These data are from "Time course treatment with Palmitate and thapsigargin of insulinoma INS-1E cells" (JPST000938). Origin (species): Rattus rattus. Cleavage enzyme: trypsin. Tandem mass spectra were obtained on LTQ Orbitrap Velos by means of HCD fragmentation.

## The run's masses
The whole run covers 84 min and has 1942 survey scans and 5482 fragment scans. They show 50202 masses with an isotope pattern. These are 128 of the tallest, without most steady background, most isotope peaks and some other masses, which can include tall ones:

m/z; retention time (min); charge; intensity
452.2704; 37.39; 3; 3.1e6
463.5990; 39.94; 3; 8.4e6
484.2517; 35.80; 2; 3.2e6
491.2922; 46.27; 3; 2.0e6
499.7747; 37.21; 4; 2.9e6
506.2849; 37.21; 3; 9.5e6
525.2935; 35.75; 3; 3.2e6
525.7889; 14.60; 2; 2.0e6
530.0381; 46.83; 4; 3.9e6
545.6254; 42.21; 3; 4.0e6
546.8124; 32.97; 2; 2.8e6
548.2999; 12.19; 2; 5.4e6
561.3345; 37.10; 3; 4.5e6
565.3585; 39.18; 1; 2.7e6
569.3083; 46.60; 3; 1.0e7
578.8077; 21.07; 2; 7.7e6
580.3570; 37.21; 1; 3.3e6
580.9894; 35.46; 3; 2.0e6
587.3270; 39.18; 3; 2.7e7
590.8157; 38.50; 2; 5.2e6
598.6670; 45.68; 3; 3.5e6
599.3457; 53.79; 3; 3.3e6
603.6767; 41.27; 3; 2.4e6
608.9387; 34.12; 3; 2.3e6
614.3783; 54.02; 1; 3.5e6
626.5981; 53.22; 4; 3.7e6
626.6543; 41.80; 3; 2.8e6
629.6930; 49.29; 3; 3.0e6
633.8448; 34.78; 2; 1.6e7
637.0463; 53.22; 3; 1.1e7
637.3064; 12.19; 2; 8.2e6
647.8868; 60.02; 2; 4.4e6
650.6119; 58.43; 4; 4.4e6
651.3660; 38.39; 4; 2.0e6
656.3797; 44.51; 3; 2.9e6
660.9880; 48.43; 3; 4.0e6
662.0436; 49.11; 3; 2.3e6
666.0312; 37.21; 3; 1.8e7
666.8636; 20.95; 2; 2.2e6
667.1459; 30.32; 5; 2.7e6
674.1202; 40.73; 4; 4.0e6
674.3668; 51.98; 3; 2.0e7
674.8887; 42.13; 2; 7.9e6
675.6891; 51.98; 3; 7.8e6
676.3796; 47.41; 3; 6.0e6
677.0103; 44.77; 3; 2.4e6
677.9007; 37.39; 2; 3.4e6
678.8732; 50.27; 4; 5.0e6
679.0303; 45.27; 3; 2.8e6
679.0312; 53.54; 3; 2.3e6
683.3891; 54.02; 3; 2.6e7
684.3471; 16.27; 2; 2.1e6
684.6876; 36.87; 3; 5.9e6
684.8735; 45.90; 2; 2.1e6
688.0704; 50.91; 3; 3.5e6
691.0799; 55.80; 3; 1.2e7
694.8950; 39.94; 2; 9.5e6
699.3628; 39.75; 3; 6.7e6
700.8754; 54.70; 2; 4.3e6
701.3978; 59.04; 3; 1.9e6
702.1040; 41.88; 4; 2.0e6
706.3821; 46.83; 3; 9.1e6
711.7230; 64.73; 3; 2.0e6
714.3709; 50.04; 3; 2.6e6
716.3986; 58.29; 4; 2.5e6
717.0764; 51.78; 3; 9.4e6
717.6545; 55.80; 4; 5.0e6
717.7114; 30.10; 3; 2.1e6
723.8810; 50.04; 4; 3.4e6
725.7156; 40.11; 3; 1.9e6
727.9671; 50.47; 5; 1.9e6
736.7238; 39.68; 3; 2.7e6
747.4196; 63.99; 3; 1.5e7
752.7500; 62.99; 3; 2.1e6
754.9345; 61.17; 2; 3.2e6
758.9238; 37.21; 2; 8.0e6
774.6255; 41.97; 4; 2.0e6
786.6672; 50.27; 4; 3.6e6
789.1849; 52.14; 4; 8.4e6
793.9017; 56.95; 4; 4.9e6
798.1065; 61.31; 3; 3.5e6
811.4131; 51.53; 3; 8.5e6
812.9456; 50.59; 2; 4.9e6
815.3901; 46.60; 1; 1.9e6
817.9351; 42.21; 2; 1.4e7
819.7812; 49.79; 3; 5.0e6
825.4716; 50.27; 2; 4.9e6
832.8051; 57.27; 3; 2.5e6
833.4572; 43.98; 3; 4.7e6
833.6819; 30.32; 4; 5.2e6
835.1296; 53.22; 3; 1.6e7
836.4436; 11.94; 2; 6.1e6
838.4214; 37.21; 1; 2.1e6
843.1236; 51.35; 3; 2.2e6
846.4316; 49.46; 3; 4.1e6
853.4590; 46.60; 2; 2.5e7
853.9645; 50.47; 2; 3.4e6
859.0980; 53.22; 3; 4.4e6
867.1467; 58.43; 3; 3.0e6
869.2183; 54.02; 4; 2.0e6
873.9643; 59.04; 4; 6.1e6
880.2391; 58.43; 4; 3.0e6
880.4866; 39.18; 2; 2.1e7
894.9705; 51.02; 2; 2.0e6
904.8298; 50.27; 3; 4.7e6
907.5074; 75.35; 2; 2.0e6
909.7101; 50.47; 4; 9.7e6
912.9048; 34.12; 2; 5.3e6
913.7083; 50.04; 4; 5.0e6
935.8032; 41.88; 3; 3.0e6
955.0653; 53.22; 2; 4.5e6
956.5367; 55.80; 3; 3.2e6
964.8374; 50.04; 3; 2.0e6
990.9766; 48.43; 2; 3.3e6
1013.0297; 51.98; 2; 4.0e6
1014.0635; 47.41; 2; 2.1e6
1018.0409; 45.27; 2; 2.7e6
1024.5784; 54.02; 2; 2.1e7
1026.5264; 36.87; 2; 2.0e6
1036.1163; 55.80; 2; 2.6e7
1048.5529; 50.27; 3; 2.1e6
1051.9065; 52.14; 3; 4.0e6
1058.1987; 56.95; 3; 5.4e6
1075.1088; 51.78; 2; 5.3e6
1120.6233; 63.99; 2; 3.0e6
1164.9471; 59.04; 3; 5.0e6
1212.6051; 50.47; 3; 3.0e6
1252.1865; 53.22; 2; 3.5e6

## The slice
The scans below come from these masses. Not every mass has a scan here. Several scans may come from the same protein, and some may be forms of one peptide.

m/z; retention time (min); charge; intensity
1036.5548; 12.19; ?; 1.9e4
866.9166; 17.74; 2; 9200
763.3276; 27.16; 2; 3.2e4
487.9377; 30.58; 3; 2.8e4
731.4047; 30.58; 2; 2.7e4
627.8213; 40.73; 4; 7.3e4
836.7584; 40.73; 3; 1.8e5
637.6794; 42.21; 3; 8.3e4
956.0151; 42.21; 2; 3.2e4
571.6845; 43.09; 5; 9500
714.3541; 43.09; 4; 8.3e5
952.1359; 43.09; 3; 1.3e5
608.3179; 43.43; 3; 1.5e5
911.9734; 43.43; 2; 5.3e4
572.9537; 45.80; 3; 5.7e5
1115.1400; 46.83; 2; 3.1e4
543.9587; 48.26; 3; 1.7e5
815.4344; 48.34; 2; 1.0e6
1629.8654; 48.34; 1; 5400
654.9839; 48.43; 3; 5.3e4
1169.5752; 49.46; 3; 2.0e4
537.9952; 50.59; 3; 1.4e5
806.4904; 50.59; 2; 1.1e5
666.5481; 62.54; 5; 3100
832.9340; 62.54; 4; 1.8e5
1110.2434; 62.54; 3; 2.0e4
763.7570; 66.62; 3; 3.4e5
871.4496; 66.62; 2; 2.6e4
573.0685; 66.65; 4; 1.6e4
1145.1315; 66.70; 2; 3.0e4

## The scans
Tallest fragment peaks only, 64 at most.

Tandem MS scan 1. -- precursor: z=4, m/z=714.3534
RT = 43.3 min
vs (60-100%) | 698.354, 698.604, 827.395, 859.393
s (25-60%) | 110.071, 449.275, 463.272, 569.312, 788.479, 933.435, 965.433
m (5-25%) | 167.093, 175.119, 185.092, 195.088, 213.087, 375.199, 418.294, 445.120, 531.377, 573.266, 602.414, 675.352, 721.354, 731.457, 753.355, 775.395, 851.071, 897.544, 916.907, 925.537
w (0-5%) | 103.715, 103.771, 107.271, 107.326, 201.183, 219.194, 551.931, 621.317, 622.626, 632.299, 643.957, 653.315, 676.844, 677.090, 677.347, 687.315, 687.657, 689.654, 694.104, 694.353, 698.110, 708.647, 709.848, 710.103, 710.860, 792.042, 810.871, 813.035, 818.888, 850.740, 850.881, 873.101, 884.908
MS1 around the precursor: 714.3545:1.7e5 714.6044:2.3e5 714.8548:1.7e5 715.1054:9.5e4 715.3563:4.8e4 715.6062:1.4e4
Assignments:
ion	m/z
y1+ +R	175.119
y3+ +AE	375.199
y5+ +QE	632.299
y10++	653.315
y12++ +AE	753.355
y13++ +D	810.871
y14++ +P	859.393
y14+++	573.266
y15++ +D	916.907
y16++ +P	965.433
y16+++	643.957
y17+++ +H	689.654
y18+++ +G	708.647
y21+++ +LAE	813.035
b1+ +[iTRAQ8plex]-L	418.294
b2+ +L	531.377
b3+ +A	602.414
b4+ +E	731.457
b5+ +G	788.479
b6+ +H	925.537
b6++	463.272
b8++ +PD	569.312
b10++ +PD	675.352
b11++ +A	710.860
b12++ +E	775.395
b19+++	827.395
b20+++ +A	851.071
y10-CH4SO++	621.317
y12-CH4SO++	721.354
y14-NH3++	850.881
y15-CH4SO++	884.908
y16-CH4SO++	933.435
a6+	897.544
precursor-CH4SO++++	698.354
precursor-H2O++++	709.848
precursor-NH3++++	710.103
internal-GH-CO	167.093
internal-PD-CO	185.092
internal-GH	195.088
internal-PD	213.087
imm H	110.071
precursor-CH4SO++++ iso1	698.604
Putative peptide: [iTRAQ8plex]-LLAEGHPDPDAELQRM[Oxidation]EQEAER
Estimated confidence: secure, 99%
Source protein: RNA-binding protein 25 (Rbm25, A0A8I6GMR5, Rattus norvegicus)

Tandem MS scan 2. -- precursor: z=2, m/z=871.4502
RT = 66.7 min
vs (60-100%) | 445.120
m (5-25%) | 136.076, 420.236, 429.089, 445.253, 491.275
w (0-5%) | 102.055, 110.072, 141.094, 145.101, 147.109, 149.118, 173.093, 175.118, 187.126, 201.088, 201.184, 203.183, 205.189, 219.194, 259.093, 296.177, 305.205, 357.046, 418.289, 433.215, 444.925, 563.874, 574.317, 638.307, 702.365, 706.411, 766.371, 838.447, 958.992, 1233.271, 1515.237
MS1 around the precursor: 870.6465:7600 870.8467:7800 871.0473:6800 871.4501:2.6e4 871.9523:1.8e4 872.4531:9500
Assignments: no ion series assigned
Putative peptide: not identified

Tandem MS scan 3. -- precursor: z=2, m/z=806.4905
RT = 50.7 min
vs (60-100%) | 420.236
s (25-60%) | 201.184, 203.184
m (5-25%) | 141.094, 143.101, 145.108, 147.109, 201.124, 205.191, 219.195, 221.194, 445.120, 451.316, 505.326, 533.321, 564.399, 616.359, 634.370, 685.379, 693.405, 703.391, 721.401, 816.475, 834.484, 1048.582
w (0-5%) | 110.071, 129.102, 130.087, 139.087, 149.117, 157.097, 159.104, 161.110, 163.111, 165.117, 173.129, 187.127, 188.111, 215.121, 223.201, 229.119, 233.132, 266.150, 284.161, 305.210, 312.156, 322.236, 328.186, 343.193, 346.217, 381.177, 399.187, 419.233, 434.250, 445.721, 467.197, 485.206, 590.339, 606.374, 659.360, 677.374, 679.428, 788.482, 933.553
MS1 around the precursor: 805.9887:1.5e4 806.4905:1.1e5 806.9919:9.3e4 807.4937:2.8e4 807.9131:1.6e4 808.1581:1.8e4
Assignments:
ion	m/z
y1+ +K[iTRAQ8plex]	451.316
y2+ +I	564.399
y3+ +D	679.428
b1+ +[iTRAQ8plex]-D	420.236
b2+ +L	533.321
b3+ +T	634.370
b4+ +S	721.401
b5+ +I	834.484
b6+ +V	933.553
b7+ +D	1048.582
b3-H2O+	616.359
b4-H2O+	703.391
b5-H2O+	816.475
a2+	505.326
a3+	606.374
a4+	693.405
internal-SI-CO	173.129
internal-SI	201.124
internal-DI	229.119
internal-IVD	328.186
cleaved tag	305.210
Putative peptide: [iTRAQ8plex]-DLTSIVDIK[iTRAQ8plex]
Estimated confidence: secure, 99%
Source protein: RCR-type E3 ubiquitin transferase (Mycbp2, A0A8I6A2N3, Rattus norvegicus)

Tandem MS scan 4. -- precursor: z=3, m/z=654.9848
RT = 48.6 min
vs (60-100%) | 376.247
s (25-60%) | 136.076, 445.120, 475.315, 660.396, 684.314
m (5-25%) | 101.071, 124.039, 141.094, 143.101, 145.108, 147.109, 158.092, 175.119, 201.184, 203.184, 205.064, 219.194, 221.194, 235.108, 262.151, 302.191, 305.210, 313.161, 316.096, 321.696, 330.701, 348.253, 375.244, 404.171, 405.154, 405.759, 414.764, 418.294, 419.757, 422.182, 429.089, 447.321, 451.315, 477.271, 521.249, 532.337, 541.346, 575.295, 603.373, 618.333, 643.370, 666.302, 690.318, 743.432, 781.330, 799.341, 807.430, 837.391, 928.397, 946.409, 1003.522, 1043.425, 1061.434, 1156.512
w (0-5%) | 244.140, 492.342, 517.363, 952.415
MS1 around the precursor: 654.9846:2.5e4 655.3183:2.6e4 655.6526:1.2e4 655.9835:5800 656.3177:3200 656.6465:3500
Assignments: no ion series assigned
Putative peptide: unidentified

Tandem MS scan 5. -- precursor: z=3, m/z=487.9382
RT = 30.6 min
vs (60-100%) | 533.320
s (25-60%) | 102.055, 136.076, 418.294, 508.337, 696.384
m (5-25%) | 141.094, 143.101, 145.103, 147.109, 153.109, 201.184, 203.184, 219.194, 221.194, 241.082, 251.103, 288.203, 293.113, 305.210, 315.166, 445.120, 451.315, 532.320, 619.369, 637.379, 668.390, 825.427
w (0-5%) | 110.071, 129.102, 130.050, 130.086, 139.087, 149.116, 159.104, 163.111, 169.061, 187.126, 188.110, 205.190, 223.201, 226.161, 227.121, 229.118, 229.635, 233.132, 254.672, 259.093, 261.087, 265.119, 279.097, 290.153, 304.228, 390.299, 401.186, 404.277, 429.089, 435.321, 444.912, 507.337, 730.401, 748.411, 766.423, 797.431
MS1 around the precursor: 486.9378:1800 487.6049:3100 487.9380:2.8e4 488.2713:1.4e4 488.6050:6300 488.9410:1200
Assignments:
ion	m/z
y1+ +K[iTRAQ8plex]	451.315
y1++	226.161
y2+ +G	508.337
y2++	254.672
y3+ +E	637.379
y4+ +E	766.423
b1+ +[iTRAQ8plex]-I	418.294
b2+ +D	533.320
b3+ +Y	696.384
b4+ +E	825.427
y3-H2O+	619.369
y4-H2O+	748.411
a1+	390.299
a3+	668.390
a4+	797.431
internal-EE-H2O	241.082
internal-DY-CO	251.103
internal-EE	259.093
internal-YE-CO	265.119
internal-DY	279.097
internal-YE	293.113
imm E	102.055
imm Y	136.076
cleaved tag	305.210
Putative peptide: [iTRAQ8plex]-IDYEEGK[iTRAQ8plex]
Estimated confidence: secure, 99%
Source protein: PHD finger protein 20-like protein 1 (Phf20l1, Q4V9H5, Rattus norvegicus)

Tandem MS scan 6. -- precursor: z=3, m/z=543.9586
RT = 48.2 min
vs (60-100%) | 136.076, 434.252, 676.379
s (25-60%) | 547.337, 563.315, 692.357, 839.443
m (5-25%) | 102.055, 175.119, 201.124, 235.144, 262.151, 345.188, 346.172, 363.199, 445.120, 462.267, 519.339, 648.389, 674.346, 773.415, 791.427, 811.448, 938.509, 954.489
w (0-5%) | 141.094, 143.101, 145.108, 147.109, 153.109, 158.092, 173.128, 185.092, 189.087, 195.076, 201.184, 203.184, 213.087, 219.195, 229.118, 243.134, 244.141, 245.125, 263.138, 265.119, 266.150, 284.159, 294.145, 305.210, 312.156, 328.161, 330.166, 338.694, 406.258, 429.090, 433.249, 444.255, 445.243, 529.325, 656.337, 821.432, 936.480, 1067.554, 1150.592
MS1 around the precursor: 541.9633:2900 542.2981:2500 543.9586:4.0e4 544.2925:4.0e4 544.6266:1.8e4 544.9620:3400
Assignments:
ion	m/z
y1+ +R	175.119
y2+ +S	262.151
y3+ +T	363.199
y4+ +V	462.267
y5+ +T	563.315
y6+ +E	692.357
y7+ +V	791.427
y8+ +Y	954.489
b1+ +[iTRAQ8plex]-E	434.252
b2+ +I	547.337
b3+ +E	676.379
b4+ +Y	839.443
b5+ +V	938.509
b6+ +E	1067.554
y1-NH3+	158.092
y2-H2O+	244.141
y2-NH3+	245.125
y3-H2O+	345.188
y3-NH3+	346.172
y4-H2O+	444.255
y4-NH3+	445.243
y6-H2O+	674.346
y7-H2O+	773.415
y8-H2O+	936.480
b2-H2O+	529.325
b4-H2O+	821.432
b7-H2O+	1150.592
a1+	406.258
a2+	519.339
a3+	648.389
a4+	811.448
internal-TV-CO	173.128
internal-TS	189.087
internal-TV	201.124
internal-VE	229.118
internal-YV-CO	235.144
internal-IE	243.134
internal-YV	263.138
internal-VET-H2O	312.156
internal-VET	330.166
imm E	102.055
imm Y	136.076
cleaved tag	305.210
Putative peptide: [iTRAQ8plex]-EIEYVETVTSR
Estimated confidence: secure, 99%
Source protein: BAR/IMD domain-containing adapter protein 2-like 1 (Baiap2l1, Q3KR97, Rattus norvegicus)

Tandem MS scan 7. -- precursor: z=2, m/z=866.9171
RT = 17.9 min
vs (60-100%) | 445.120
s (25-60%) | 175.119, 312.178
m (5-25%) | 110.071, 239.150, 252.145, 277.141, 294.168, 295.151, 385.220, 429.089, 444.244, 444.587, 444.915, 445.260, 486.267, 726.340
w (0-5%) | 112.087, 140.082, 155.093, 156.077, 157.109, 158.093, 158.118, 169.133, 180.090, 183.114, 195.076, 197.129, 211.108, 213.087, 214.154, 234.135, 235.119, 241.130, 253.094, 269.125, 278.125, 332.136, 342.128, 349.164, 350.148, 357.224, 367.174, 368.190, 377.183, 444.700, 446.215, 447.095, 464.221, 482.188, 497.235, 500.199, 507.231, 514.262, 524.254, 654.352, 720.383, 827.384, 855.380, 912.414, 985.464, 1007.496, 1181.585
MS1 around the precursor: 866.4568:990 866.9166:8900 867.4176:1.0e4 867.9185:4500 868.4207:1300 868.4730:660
Assignments:
ion	m/z
y1+ +R	175.119
y2+ +H	312.178
y4+ +PD	524.254
y6+ +PV	720.383
y9+ +EGT	1007.496
b3+ +[Acetyl]-SVR	385.220
b4+ +E	514.262
b6+ +PD	726.340
b7+ +E	855.380
b8+ +G	912.414
b9++ +T	507.231
y1-H2O+	157.109
y1-NH3+	158.093
y2-H2O+	294.168
y2-NH3+	295.151
b2-H2O+	211.108
b3-NH3+	368.190
b4-NH3+	497.235
a3+	357.224
a4+	486.267
a7+	827.384
internal-EPD	342.128
internal-PDH	350.148
internal-PDEGT	500.199
imm H	110.071
imm R-NH3	112.087
Putative peptide: [Acetyl]-SVREPDEGTPVPDHR
Estimated confidence: probable, 95%
Source protein: TSPY-like 1 (Tspyl1, Q642B1, Rattus norvegicus)

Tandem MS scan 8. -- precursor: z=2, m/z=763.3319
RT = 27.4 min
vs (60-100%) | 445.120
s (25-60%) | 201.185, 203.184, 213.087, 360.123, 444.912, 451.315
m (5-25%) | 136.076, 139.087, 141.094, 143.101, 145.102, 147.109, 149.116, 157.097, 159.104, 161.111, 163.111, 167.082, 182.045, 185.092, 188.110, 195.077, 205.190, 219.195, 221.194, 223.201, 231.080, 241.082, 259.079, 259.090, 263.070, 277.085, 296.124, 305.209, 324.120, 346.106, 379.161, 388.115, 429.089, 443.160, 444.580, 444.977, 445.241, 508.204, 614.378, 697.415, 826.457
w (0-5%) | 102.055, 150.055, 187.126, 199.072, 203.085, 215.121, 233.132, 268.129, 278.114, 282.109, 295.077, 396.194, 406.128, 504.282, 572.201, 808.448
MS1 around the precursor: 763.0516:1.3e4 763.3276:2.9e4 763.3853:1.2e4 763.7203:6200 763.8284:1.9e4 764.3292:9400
Assignments: no ion series assigned
Putative peptide: no peptide assigned

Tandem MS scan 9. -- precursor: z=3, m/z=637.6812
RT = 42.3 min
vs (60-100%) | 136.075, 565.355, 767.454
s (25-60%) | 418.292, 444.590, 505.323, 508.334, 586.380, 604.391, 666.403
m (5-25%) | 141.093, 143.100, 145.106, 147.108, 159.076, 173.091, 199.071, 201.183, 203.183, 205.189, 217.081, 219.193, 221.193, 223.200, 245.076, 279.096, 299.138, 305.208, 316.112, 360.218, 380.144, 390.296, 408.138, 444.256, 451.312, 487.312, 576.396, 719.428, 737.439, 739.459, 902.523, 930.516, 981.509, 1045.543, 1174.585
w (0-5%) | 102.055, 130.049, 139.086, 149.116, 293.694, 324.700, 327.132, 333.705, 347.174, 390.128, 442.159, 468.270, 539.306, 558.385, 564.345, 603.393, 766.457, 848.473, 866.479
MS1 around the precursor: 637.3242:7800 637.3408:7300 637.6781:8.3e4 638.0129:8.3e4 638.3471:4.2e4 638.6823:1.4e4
Assignments:
ion	m/z
y1+ +K[iTRAQ8plex]	451.312
y2+ +G	508.334
y3+ +G	565.355
y4+ +T	666.403
y4++	333.705
y5+ +A	737.439
y6+ +E	866.479
y7+ +N[Deamidated]	981.509
b1+ +[iTRAQ8plex]-I	418.292
b2+ +S	505.323
b3+ +V	604.391
b4+ +Y	767.454
b5+ +Y	930.516
b6+ +N[Deamidated]	1045.543
b7+ +E	1174.585
y4-H2O++	324.700
y5-H2O+	719.428
y5-H2O++	360.218
y6-H2O+	848.473
b2-H2O+	487.312
b3-H2O+	586.380
a1+	390.296
a3+	576.396
a4+	739.459
a5+	902.523
internal-TG	159.076
internal-AT	173.091
internal-N[Deamidated]E-CO	217.081
internal-N[Deamidated]E	245.076
internal-YN[Deamidated]	279.096
internal-YY-CO	299.138
internal-N[Deamidated]EA	316.112
internal-YY	327.132
internal-YN[Deamidated]E-H2O	390.128
internal-YN[Deamidated]E	408.138
internal-YYN[Deamidated]	442.159
imm E	102.055
imm Y	136.075
cleaved tag	305.208
Putative peptide: [iTRAQ8plex]-ISVYYN[Deamidated]EATGGK[iTRAQ8plex]
Estimated confidence: secure, 99%
Source protein: Tubulin beta-5 chain (Tubb5, P69897, Rattus norvegicus)

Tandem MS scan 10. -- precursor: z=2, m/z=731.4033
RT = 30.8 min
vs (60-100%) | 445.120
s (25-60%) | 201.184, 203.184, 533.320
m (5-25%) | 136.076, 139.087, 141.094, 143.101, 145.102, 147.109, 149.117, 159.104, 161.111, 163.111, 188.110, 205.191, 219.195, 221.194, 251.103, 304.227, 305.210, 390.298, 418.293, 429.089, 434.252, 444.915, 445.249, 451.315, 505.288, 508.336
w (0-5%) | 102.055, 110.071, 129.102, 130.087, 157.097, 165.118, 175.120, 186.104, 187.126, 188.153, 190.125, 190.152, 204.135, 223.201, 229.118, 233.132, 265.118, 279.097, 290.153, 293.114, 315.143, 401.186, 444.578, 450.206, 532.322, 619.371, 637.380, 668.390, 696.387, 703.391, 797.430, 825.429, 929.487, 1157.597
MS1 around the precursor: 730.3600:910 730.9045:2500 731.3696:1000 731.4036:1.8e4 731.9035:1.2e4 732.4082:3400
Same neutral mass as scan 5, at another charge and at about the same time. Recurring here: that scan's b1+, b2+, b3+, b4+, y1+, y2+ and y3+.
Assignments:
ion	m/z
y1+ +K[iTRAQ8plex]	451.315
y2+ +G	508.336
y3+ +E	637.380
y5+ +YE	929.487
b1+ +[iTRAQ8plex]-I	418.293
b2+ +D	533.320
b3+ +Y	696.387
b4+ +E	825.429
y3-H2O+	619.371
a1+	390.298
a3+	668.390
a4+	797.430
imm E	102.055
imm Y	136.076
cleaved tag	305.210
Putative peptide: [iTRAQ8plex]-IDYEEGK[iTRAQ8plex]
Estimated confidence: secure, 99%
Source protein: PHD finger protein 20-like protein 1 (Phf20l1, Q4V9H5, Rattus norvegicus)

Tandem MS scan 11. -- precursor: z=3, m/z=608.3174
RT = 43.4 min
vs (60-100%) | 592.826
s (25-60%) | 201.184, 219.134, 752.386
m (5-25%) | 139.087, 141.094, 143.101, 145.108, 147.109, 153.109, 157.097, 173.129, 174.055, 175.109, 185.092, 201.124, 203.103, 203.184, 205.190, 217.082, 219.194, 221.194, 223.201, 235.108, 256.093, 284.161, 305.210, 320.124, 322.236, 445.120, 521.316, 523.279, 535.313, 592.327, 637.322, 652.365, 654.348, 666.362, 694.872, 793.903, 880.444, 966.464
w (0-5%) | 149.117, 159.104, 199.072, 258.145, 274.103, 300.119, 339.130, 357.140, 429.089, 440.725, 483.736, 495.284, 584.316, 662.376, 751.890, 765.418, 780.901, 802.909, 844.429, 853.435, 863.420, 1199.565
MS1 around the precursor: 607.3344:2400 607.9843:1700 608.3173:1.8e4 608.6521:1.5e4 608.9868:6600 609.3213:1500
Assignments:
ion	m/z
y2+ +TV	219.134
b1+ +[iTRAQ8plex]-W[Dioxidation]	523.279
b2+ +N	637.322
b3++ +K[iTRAQ8plex]	535.313
b4++ +D	592.826
b5++ +F	666.362
b6++ +G	694.872
b7++ +D	752.386
b8++ +T	802.909
b9++ +T	853.435
y2-H2O+	201.124
b4-NH3++	584.316
b8-H2O++	793.903
b9-H2O++	844.429
a1+	495.284
internal-TT-CO	175.109
internal-TT-H2O	185.092
internal-DT-H2O	199.072
internal-TT	203.103
internal-DT	217.082
internal-GDT-H2O	256.093
internal-GDT	274.103
internal-DFG	320.124
internal-NK[iTRAQ8plex]D	662.376
cleaved tag	305.210
Putative peptide: [iTRAQ8plex]-W[Dioxidation]NK[iTRAQ8plex]DFGDTTV
Estimated confidence: probable, 90%
Source protein: Spastin (Spast, B2RYN7, Rattus norvegicus)

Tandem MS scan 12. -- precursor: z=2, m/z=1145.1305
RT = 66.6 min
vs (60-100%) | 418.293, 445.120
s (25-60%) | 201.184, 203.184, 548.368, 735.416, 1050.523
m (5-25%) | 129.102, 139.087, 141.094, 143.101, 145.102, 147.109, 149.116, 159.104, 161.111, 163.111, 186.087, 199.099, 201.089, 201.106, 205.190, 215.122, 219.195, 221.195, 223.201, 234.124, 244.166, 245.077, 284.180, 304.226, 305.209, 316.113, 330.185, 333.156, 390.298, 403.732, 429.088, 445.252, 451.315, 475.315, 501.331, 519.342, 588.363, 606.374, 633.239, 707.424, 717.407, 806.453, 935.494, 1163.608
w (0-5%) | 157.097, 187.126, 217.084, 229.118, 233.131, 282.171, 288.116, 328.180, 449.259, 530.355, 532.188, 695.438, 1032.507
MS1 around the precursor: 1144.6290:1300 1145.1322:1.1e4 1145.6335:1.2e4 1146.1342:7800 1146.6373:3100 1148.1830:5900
Assignments:
ion	m/z
y1+ +K[iTRAQ8plex]	451.315
y2+ +P	548.368
y3+ +F	695.438
b1+ +[iTRAQ8plex]-I	418.293
b2+ +T	519.342
b3+ +S	606.374
b4+ +E	735.416
b5+ +A	806.453
b6+ +E	935.494
b7+ +D	1050.523
b8+ +L	1163.608
y2-H2O+	530.355
b2-H2O+	501.331
b3-H2O+	588.363
b4-H2O+	717.407
b7-H2O+	1032.507
a1+	390.298
a4+	707.424
internal-SEA	288.116
internal-AED	316.113
internal-DLV	328.180
internal-ANF	333.156
cleaved tag	305.209
Putative peptide: [iTRAQ8plex]-ITSEAEDLVANFFPK[iTRAQ8plex]
Estimated confidence: secure, 99%
Source protein: Proteasome activator complex subunit 3 (Psme3, F7EVD4, Rattus norvegicus)

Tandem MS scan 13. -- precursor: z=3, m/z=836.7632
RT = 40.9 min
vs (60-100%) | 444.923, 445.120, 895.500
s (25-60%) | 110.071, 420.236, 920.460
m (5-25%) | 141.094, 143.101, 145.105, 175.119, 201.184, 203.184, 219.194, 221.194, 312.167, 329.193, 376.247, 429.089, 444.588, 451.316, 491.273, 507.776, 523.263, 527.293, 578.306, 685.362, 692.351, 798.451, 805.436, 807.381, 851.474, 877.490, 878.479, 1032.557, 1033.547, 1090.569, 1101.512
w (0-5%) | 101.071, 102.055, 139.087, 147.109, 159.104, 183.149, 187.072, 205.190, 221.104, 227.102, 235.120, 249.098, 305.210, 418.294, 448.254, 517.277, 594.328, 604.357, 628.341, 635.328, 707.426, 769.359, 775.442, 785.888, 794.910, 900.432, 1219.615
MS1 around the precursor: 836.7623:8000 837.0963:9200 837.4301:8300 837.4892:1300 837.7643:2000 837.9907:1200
Assignments:
ion	m/z
y1+ +R	175.119
y3+ +PG	329.193
y5+ +PT	527.293
y6+ +T	628.341
y7+ +G	685.362
y8+ +L	798.451
y9+ +P	895.500
y9++	448.254
y10+ +H	1032.557
y15++	794.910
b1+ +[iTRAQ8plex]-D	420.236
b2+ +A	491.273
b3+ +S	578.306
b4+ +G	635.328
b5+ +G	692.351
b6+ +I	805.436
b7+ +D	920.460
b8+ +L	1033.547
b9+ +G	1090.569
b10+ +E	1219.615
b13++ +EQH	807.381
y3-NH3+	312.167
y9-H2O+	877.490
y9-NH3+	878.479
y10-H2O++	507.776
internal-GE	187.072
internal-HP	235.120
imm Q	101.071
imm E	102.055
imm H	110.071
cleaved tag	305.210
Putative peptide: [iTRAQ8plex]-DASGGIDLGEEQHPLGTPTPGR
Estimated confidence: probable, 90%
Source protein: Bromodomain adjacent to zinc finger domain protein 2B (Baz2b, A0A0G2K175, Rattus norvegicus)

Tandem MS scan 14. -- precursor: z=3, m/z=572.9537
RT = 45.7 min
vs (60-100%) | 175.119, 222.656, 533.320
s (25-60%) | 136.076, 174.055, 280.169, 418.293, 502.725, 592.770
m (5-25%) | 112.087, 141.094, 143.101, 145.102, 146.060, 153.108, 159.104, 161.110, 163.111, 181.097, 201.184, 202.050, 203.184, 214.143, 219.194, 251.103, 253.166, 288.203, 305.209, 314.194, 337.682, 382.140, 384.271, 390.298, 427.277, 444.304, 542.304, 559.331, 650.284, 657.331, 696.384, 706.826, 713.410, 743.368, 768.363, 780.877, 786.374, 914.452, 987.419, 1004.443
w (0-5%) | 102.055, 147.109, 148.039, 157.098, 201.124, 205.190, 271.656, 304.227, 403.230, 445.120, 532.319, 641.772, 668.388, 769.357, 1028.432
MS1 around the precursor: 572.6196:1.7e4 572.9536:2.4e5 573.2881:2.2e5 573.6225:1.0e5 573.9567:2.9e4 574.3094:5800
Assignments:
ion	m/z
y1+ +R	175.119
y3+ +LR	444.304
y3++	222.656
y4+ +D	559.331
y4++	280.169
y5++ +D	337.682
y8++ +YW[Dioxidation]E	592.770
y9++ +D	650.284
b1+ +[iTRAQ8plex]-L	418.293
b2+ +D	533.320
b3+ +Y	696.384
b4+ +W[Dioxidation]	914.452
y2-NH3+	314.194
y3-NH3+	427.277
y3-NH3++	214.143
y4-NH3+	542.304
y4-NH3++	271.656
y5-NH3+	657.331
y6-NH3+	786.374
y7-NH3+	1004.443
y7-NH3++	502.725
y9-NH3++	641.772
a1+	390.298
a3+	668.388
internal-YW[Dioxidation]	382.140
imm E	102.055
imm R-NH3	112.087
imm Y	136.076
cleaved tag	305.209
Putative peptide: [iTRAQ8plex]-LDYW[Dioxidation]EDDLRR
Estimated confidence: probable, 90%
Source protein: Neurobeachin (Nbea, A0A8I6AP41, Rattus norvegicus)

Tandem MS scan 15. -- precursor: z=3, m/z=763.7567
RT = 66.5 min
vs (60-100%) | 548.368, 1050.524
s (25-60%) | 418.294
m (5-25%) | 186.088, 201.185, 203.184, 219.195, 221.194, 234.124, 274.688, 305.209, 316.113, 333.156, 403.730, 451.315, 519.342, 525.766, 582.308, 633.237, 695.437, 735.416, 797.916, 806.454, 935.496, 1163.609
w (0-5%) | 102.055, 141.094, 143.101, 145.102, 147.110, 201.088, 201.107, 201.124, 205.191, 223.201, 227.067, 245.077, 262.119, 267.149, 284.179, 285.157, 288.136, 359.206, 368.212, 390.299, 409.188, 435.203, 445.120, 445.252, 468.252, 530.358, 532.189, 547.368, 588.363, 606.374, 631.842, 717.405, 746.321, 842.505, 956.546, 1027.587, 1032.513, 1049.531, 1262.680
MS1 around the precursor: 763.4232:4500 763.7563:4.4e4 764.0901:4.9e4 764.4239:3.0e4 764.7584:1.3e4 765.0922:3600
Same neutral mass as scan 12, at another charge and at about the same time. Shared peaks include scan 12's b4+, b5+, b6+, b7+, b8+, y1+, y2+ and y3+.
Assignments:
ion	m/z
y1+ +K[iTRAQ8plex]	451.315
y2+ +P	548.368
y2++	274.688
y3+ +F	695.437
y4+ +F	842.505
y5+ +N	956.546
y6+ +A	1027.587
b1+ +[iTRAQ8plex]-I	418.294
b2+ +T	519.342
b3+ +S	606.374
b4+ +E	735.416
b5+ +A	806.454
b6+ +E	935.496
b7+ +D	1050.524
b8+ +L	1163.609
b9+ +V	1262.680
y2-H2O+	530.358
b3-H2O+	588.363
b4-H2O+	717.405
b7-H2O+	1032.513
a1+	390.299
internal-AN	186.088
internal-EA	201.088
internal-ED-H2O	227.067
internal-NF-CO	234.124
internal-ED	245.077
internal-NF	262.119
internal-VAN	285.157
internal-AED	316.113
internal-ANF	333.156
internal-NFF	409.188
imm E	102.055
cleaved tag	305.209
Putative peptide: [iTRAQ8plex]-ITSEAEDLVANFFPK[iTRAQ8plex]
Estimated confidence: secure, 99%
Source protein: Proteasome activator complex subunit 3 (Psme3, F7EVD4, Rattus norvegicus)

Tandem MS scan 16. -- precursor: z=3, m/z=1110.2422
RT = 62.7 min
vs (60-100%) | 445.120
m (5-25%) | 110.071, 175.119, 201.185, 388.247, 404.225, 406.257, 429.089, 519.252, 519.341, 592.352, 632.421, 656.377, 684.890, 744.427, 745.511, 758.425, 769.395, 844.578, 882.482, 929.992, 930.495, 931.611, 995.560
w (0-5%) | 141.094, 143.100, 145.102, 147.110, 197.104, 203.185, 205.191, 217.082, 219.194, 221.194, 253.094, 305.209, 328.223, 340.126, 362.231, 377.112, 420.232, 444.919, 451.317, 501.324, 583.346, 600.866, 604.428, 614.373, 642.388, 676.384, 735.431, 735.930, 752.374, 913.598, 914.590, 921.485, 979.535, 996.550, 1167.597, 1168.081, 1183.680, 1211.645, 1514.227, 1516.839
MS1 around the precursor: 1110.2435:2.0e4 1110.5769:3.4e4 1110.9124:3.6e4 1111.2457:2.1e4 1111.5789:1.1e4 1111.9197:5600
Assignments:
ion	m/z
y1+ +R	175.119
y3+ +TQ	404.225
y4+ +D	519.252
y6+ +HL	769.395
y7+ +I	882.482
y8+ +I	995.560
y10+ +TD	1211.645
b1+ +[iTRAQ8plex]-T	406.257
b2+ +L	519.341
b3+ +L	632.421
b4+ +I	745.511
b5+ +V	844.578
b6+ +S	931.611
b8+ +HD	1183.680
b8++	592.352
b9++ +Q	656.377
b10++ +G	684.890
b11++ +F	758.425
b14++ +LDD	929.992
b15++ +V	979.535
b18++ +C[Carbamidomethyl]TD	1167.597
y6-NH3+	752.374
b2-H2O+	501.324
b6-H2O+	913.598
b8-H2O++	583.346
b10-NH3++	676.384
b14-NH3++	921.485
a3+	604.428
internal-TD	217.082
internal-HD	253.094
internal-SHD	340.126
internal-C[Carbamidomethyl]TD	377.112
imm H	110.071
cleaved tag	305.209
b6-H2O+ iso1	914.590
b14++ iso1	930.495
y8+ iso1	996.550
b18++ iso1	1168.081
Putative peptide: [iTRAQ8plex]-TLLIVSHDQGFLDDVC[Carbamidomethyl]TDIIHLDTQR
Estimated confidence: secure, 99%
Source protein: ATP-binding cassette sub-family F member 1 (Abcf1, Q6MG08, Rattus norvegicus)

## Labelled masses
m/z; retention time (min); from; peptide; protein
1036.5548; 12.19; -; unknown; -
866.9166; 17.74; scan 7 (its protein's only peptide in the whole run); [Acetyl]-SVREPDEGTPVPDHR; Tspyl1 (rests on one peptide)
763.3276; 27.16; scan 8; unknown; -
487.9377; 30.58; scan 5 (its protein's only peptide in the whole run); [iTRAQ8plex]-IDYEEGK[iTRAQ8plex]; Phf20l1 (rests on one peptide)
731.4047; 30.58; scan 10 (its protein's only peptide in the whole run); [iTRAQ8plex]-IDYEEGK[iTRAQ8plex]; Phf20l1 (rests on one peptide)
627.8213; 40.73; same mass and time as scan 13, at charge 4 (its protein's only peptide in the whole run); [iTRAQ8plex]-DASGGIDLGEEQHPLGTPTPGR; Baz2b (rests on one peptide)
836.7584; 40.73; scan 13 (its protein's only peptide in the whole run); [iTRAQ8plex]-DASGGIDLGEEQHPLGTPTPGR; Baz2b (rests on one peptide)
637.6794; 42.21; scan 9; [iTRAQ8plex]-ISVYYN[Deamidated]EATGGK[iTRAQ8plex]; Tubb5
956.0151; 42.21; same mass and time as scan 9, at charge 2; [iTRAQ8plex]-ISVYYN[Deamidated]EATGGK[iTRAQ8plex]; Tubb5
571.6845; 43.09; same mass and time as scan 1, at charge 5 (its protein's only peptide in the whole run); [iTRAQ8plex]-LLAEGHPDPDAELQRM[Oxidation]EQEAER; Rbm25 (rests on one peptide)
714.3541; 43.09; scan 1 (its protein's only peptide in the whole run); [iTRAQ8plex]-LLAEGHPDPDAELQRM[Oxidation]EQEAER; Rbm25 (rests on one peptide)
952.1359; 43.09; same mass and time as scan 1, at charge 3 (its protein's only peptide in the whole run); [iTRAQ8plex]-LLAEGHPDPDAELQRM[Oxidation]EQEAER; Rbm25 (rests on one peptide)
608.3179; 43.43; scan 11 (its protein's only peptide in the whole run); [iTRAQ8plex]-W[Dioxidation]NK[iTRAQ8plex]DFGDTTV; Spast (rests on one peptide)
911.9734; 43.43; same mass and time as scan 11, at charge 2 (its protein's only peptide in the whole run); [iTRAQ8plex]-W[Dioxidation]NK[iTRAQ8plex]DFGDTTV; Spast (rests on one peptide)
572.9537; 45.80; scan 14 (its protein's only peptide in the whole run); [iTRAQ8plex]-LDYW[Dioxidation]EDDLRR; Nbea (rests on one peptide)
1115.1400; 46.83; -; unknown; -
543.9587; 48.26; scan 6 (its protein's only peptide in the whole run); [iTRAQ8plex]-EIEYVETVTSR; Baiap2l1 (rests on one peptide)
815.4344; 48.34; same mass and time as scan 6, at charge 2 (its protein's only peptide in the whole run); [iTRAQ8plex]-EIEYVETVTSR; Baiap2l1 (rests on one peptide)
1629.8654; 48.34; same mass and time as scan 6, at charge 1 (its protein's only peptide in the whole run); [iTRAQ8plex]-EIEYVETVTSR; Baiap2l1 (rests on one peptide)
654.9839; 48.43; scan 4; unknown; -
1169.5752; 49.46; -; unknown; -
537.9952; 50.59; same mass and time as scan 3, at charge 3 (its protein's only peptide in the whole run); [iTRAQ8plex]-DLTSIVDIK[iTRAQ8plex]; Mycbp2 (rests on one peptide)
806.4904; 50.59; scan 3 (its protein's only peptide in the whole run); [iTRAQ8plex]-DLTSIVDIK[iTRAQ8plex]; Mycbp2 (rests on one peptide)
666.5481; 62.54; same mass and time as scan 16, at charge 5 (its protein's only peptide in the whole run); [iTRAQ8plex]-TLLIVSHDQGFLDDVC[Carbamidomethyl]TDIIHLDTQR; Abcf1 (rests on one peptide)
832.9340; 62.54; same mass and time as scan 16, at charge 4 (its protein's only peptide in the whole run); [iTRAQ8plex]-TLLIVSHDQGFLDDVC[Carbamidomethyl]TDIIHLDTQR; Abcf1 (rests on one peptide)
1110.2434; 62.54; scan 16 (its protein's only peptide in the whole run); [iTRAQ8plex]-TLLIVSHDQGFLDDVC[Carbamidomethyl]TDIIHLDTQR; Abcf1 (rests on one peptide)
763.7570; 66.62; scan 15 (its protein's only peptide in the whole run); [iTRAQ8plex]-ITSEAEDLVANFFPK[iTRAQ8plex]; Psme3 (rests on one peptide)
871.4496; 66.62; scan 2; unknown; -
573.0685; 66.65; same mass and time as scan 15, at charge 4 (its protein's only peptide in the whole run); [iTRAQ8plex]-ITSEAEDLVANFFPK[iTRAQ8plex]; Psme3 (rests on one peptide)
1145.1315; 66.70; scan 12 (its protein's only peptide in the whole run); [iTRAQ8plex]-ITSEAEDLVANFFPK[iTRAQ8plex]; Psme3 (rests on one peptide)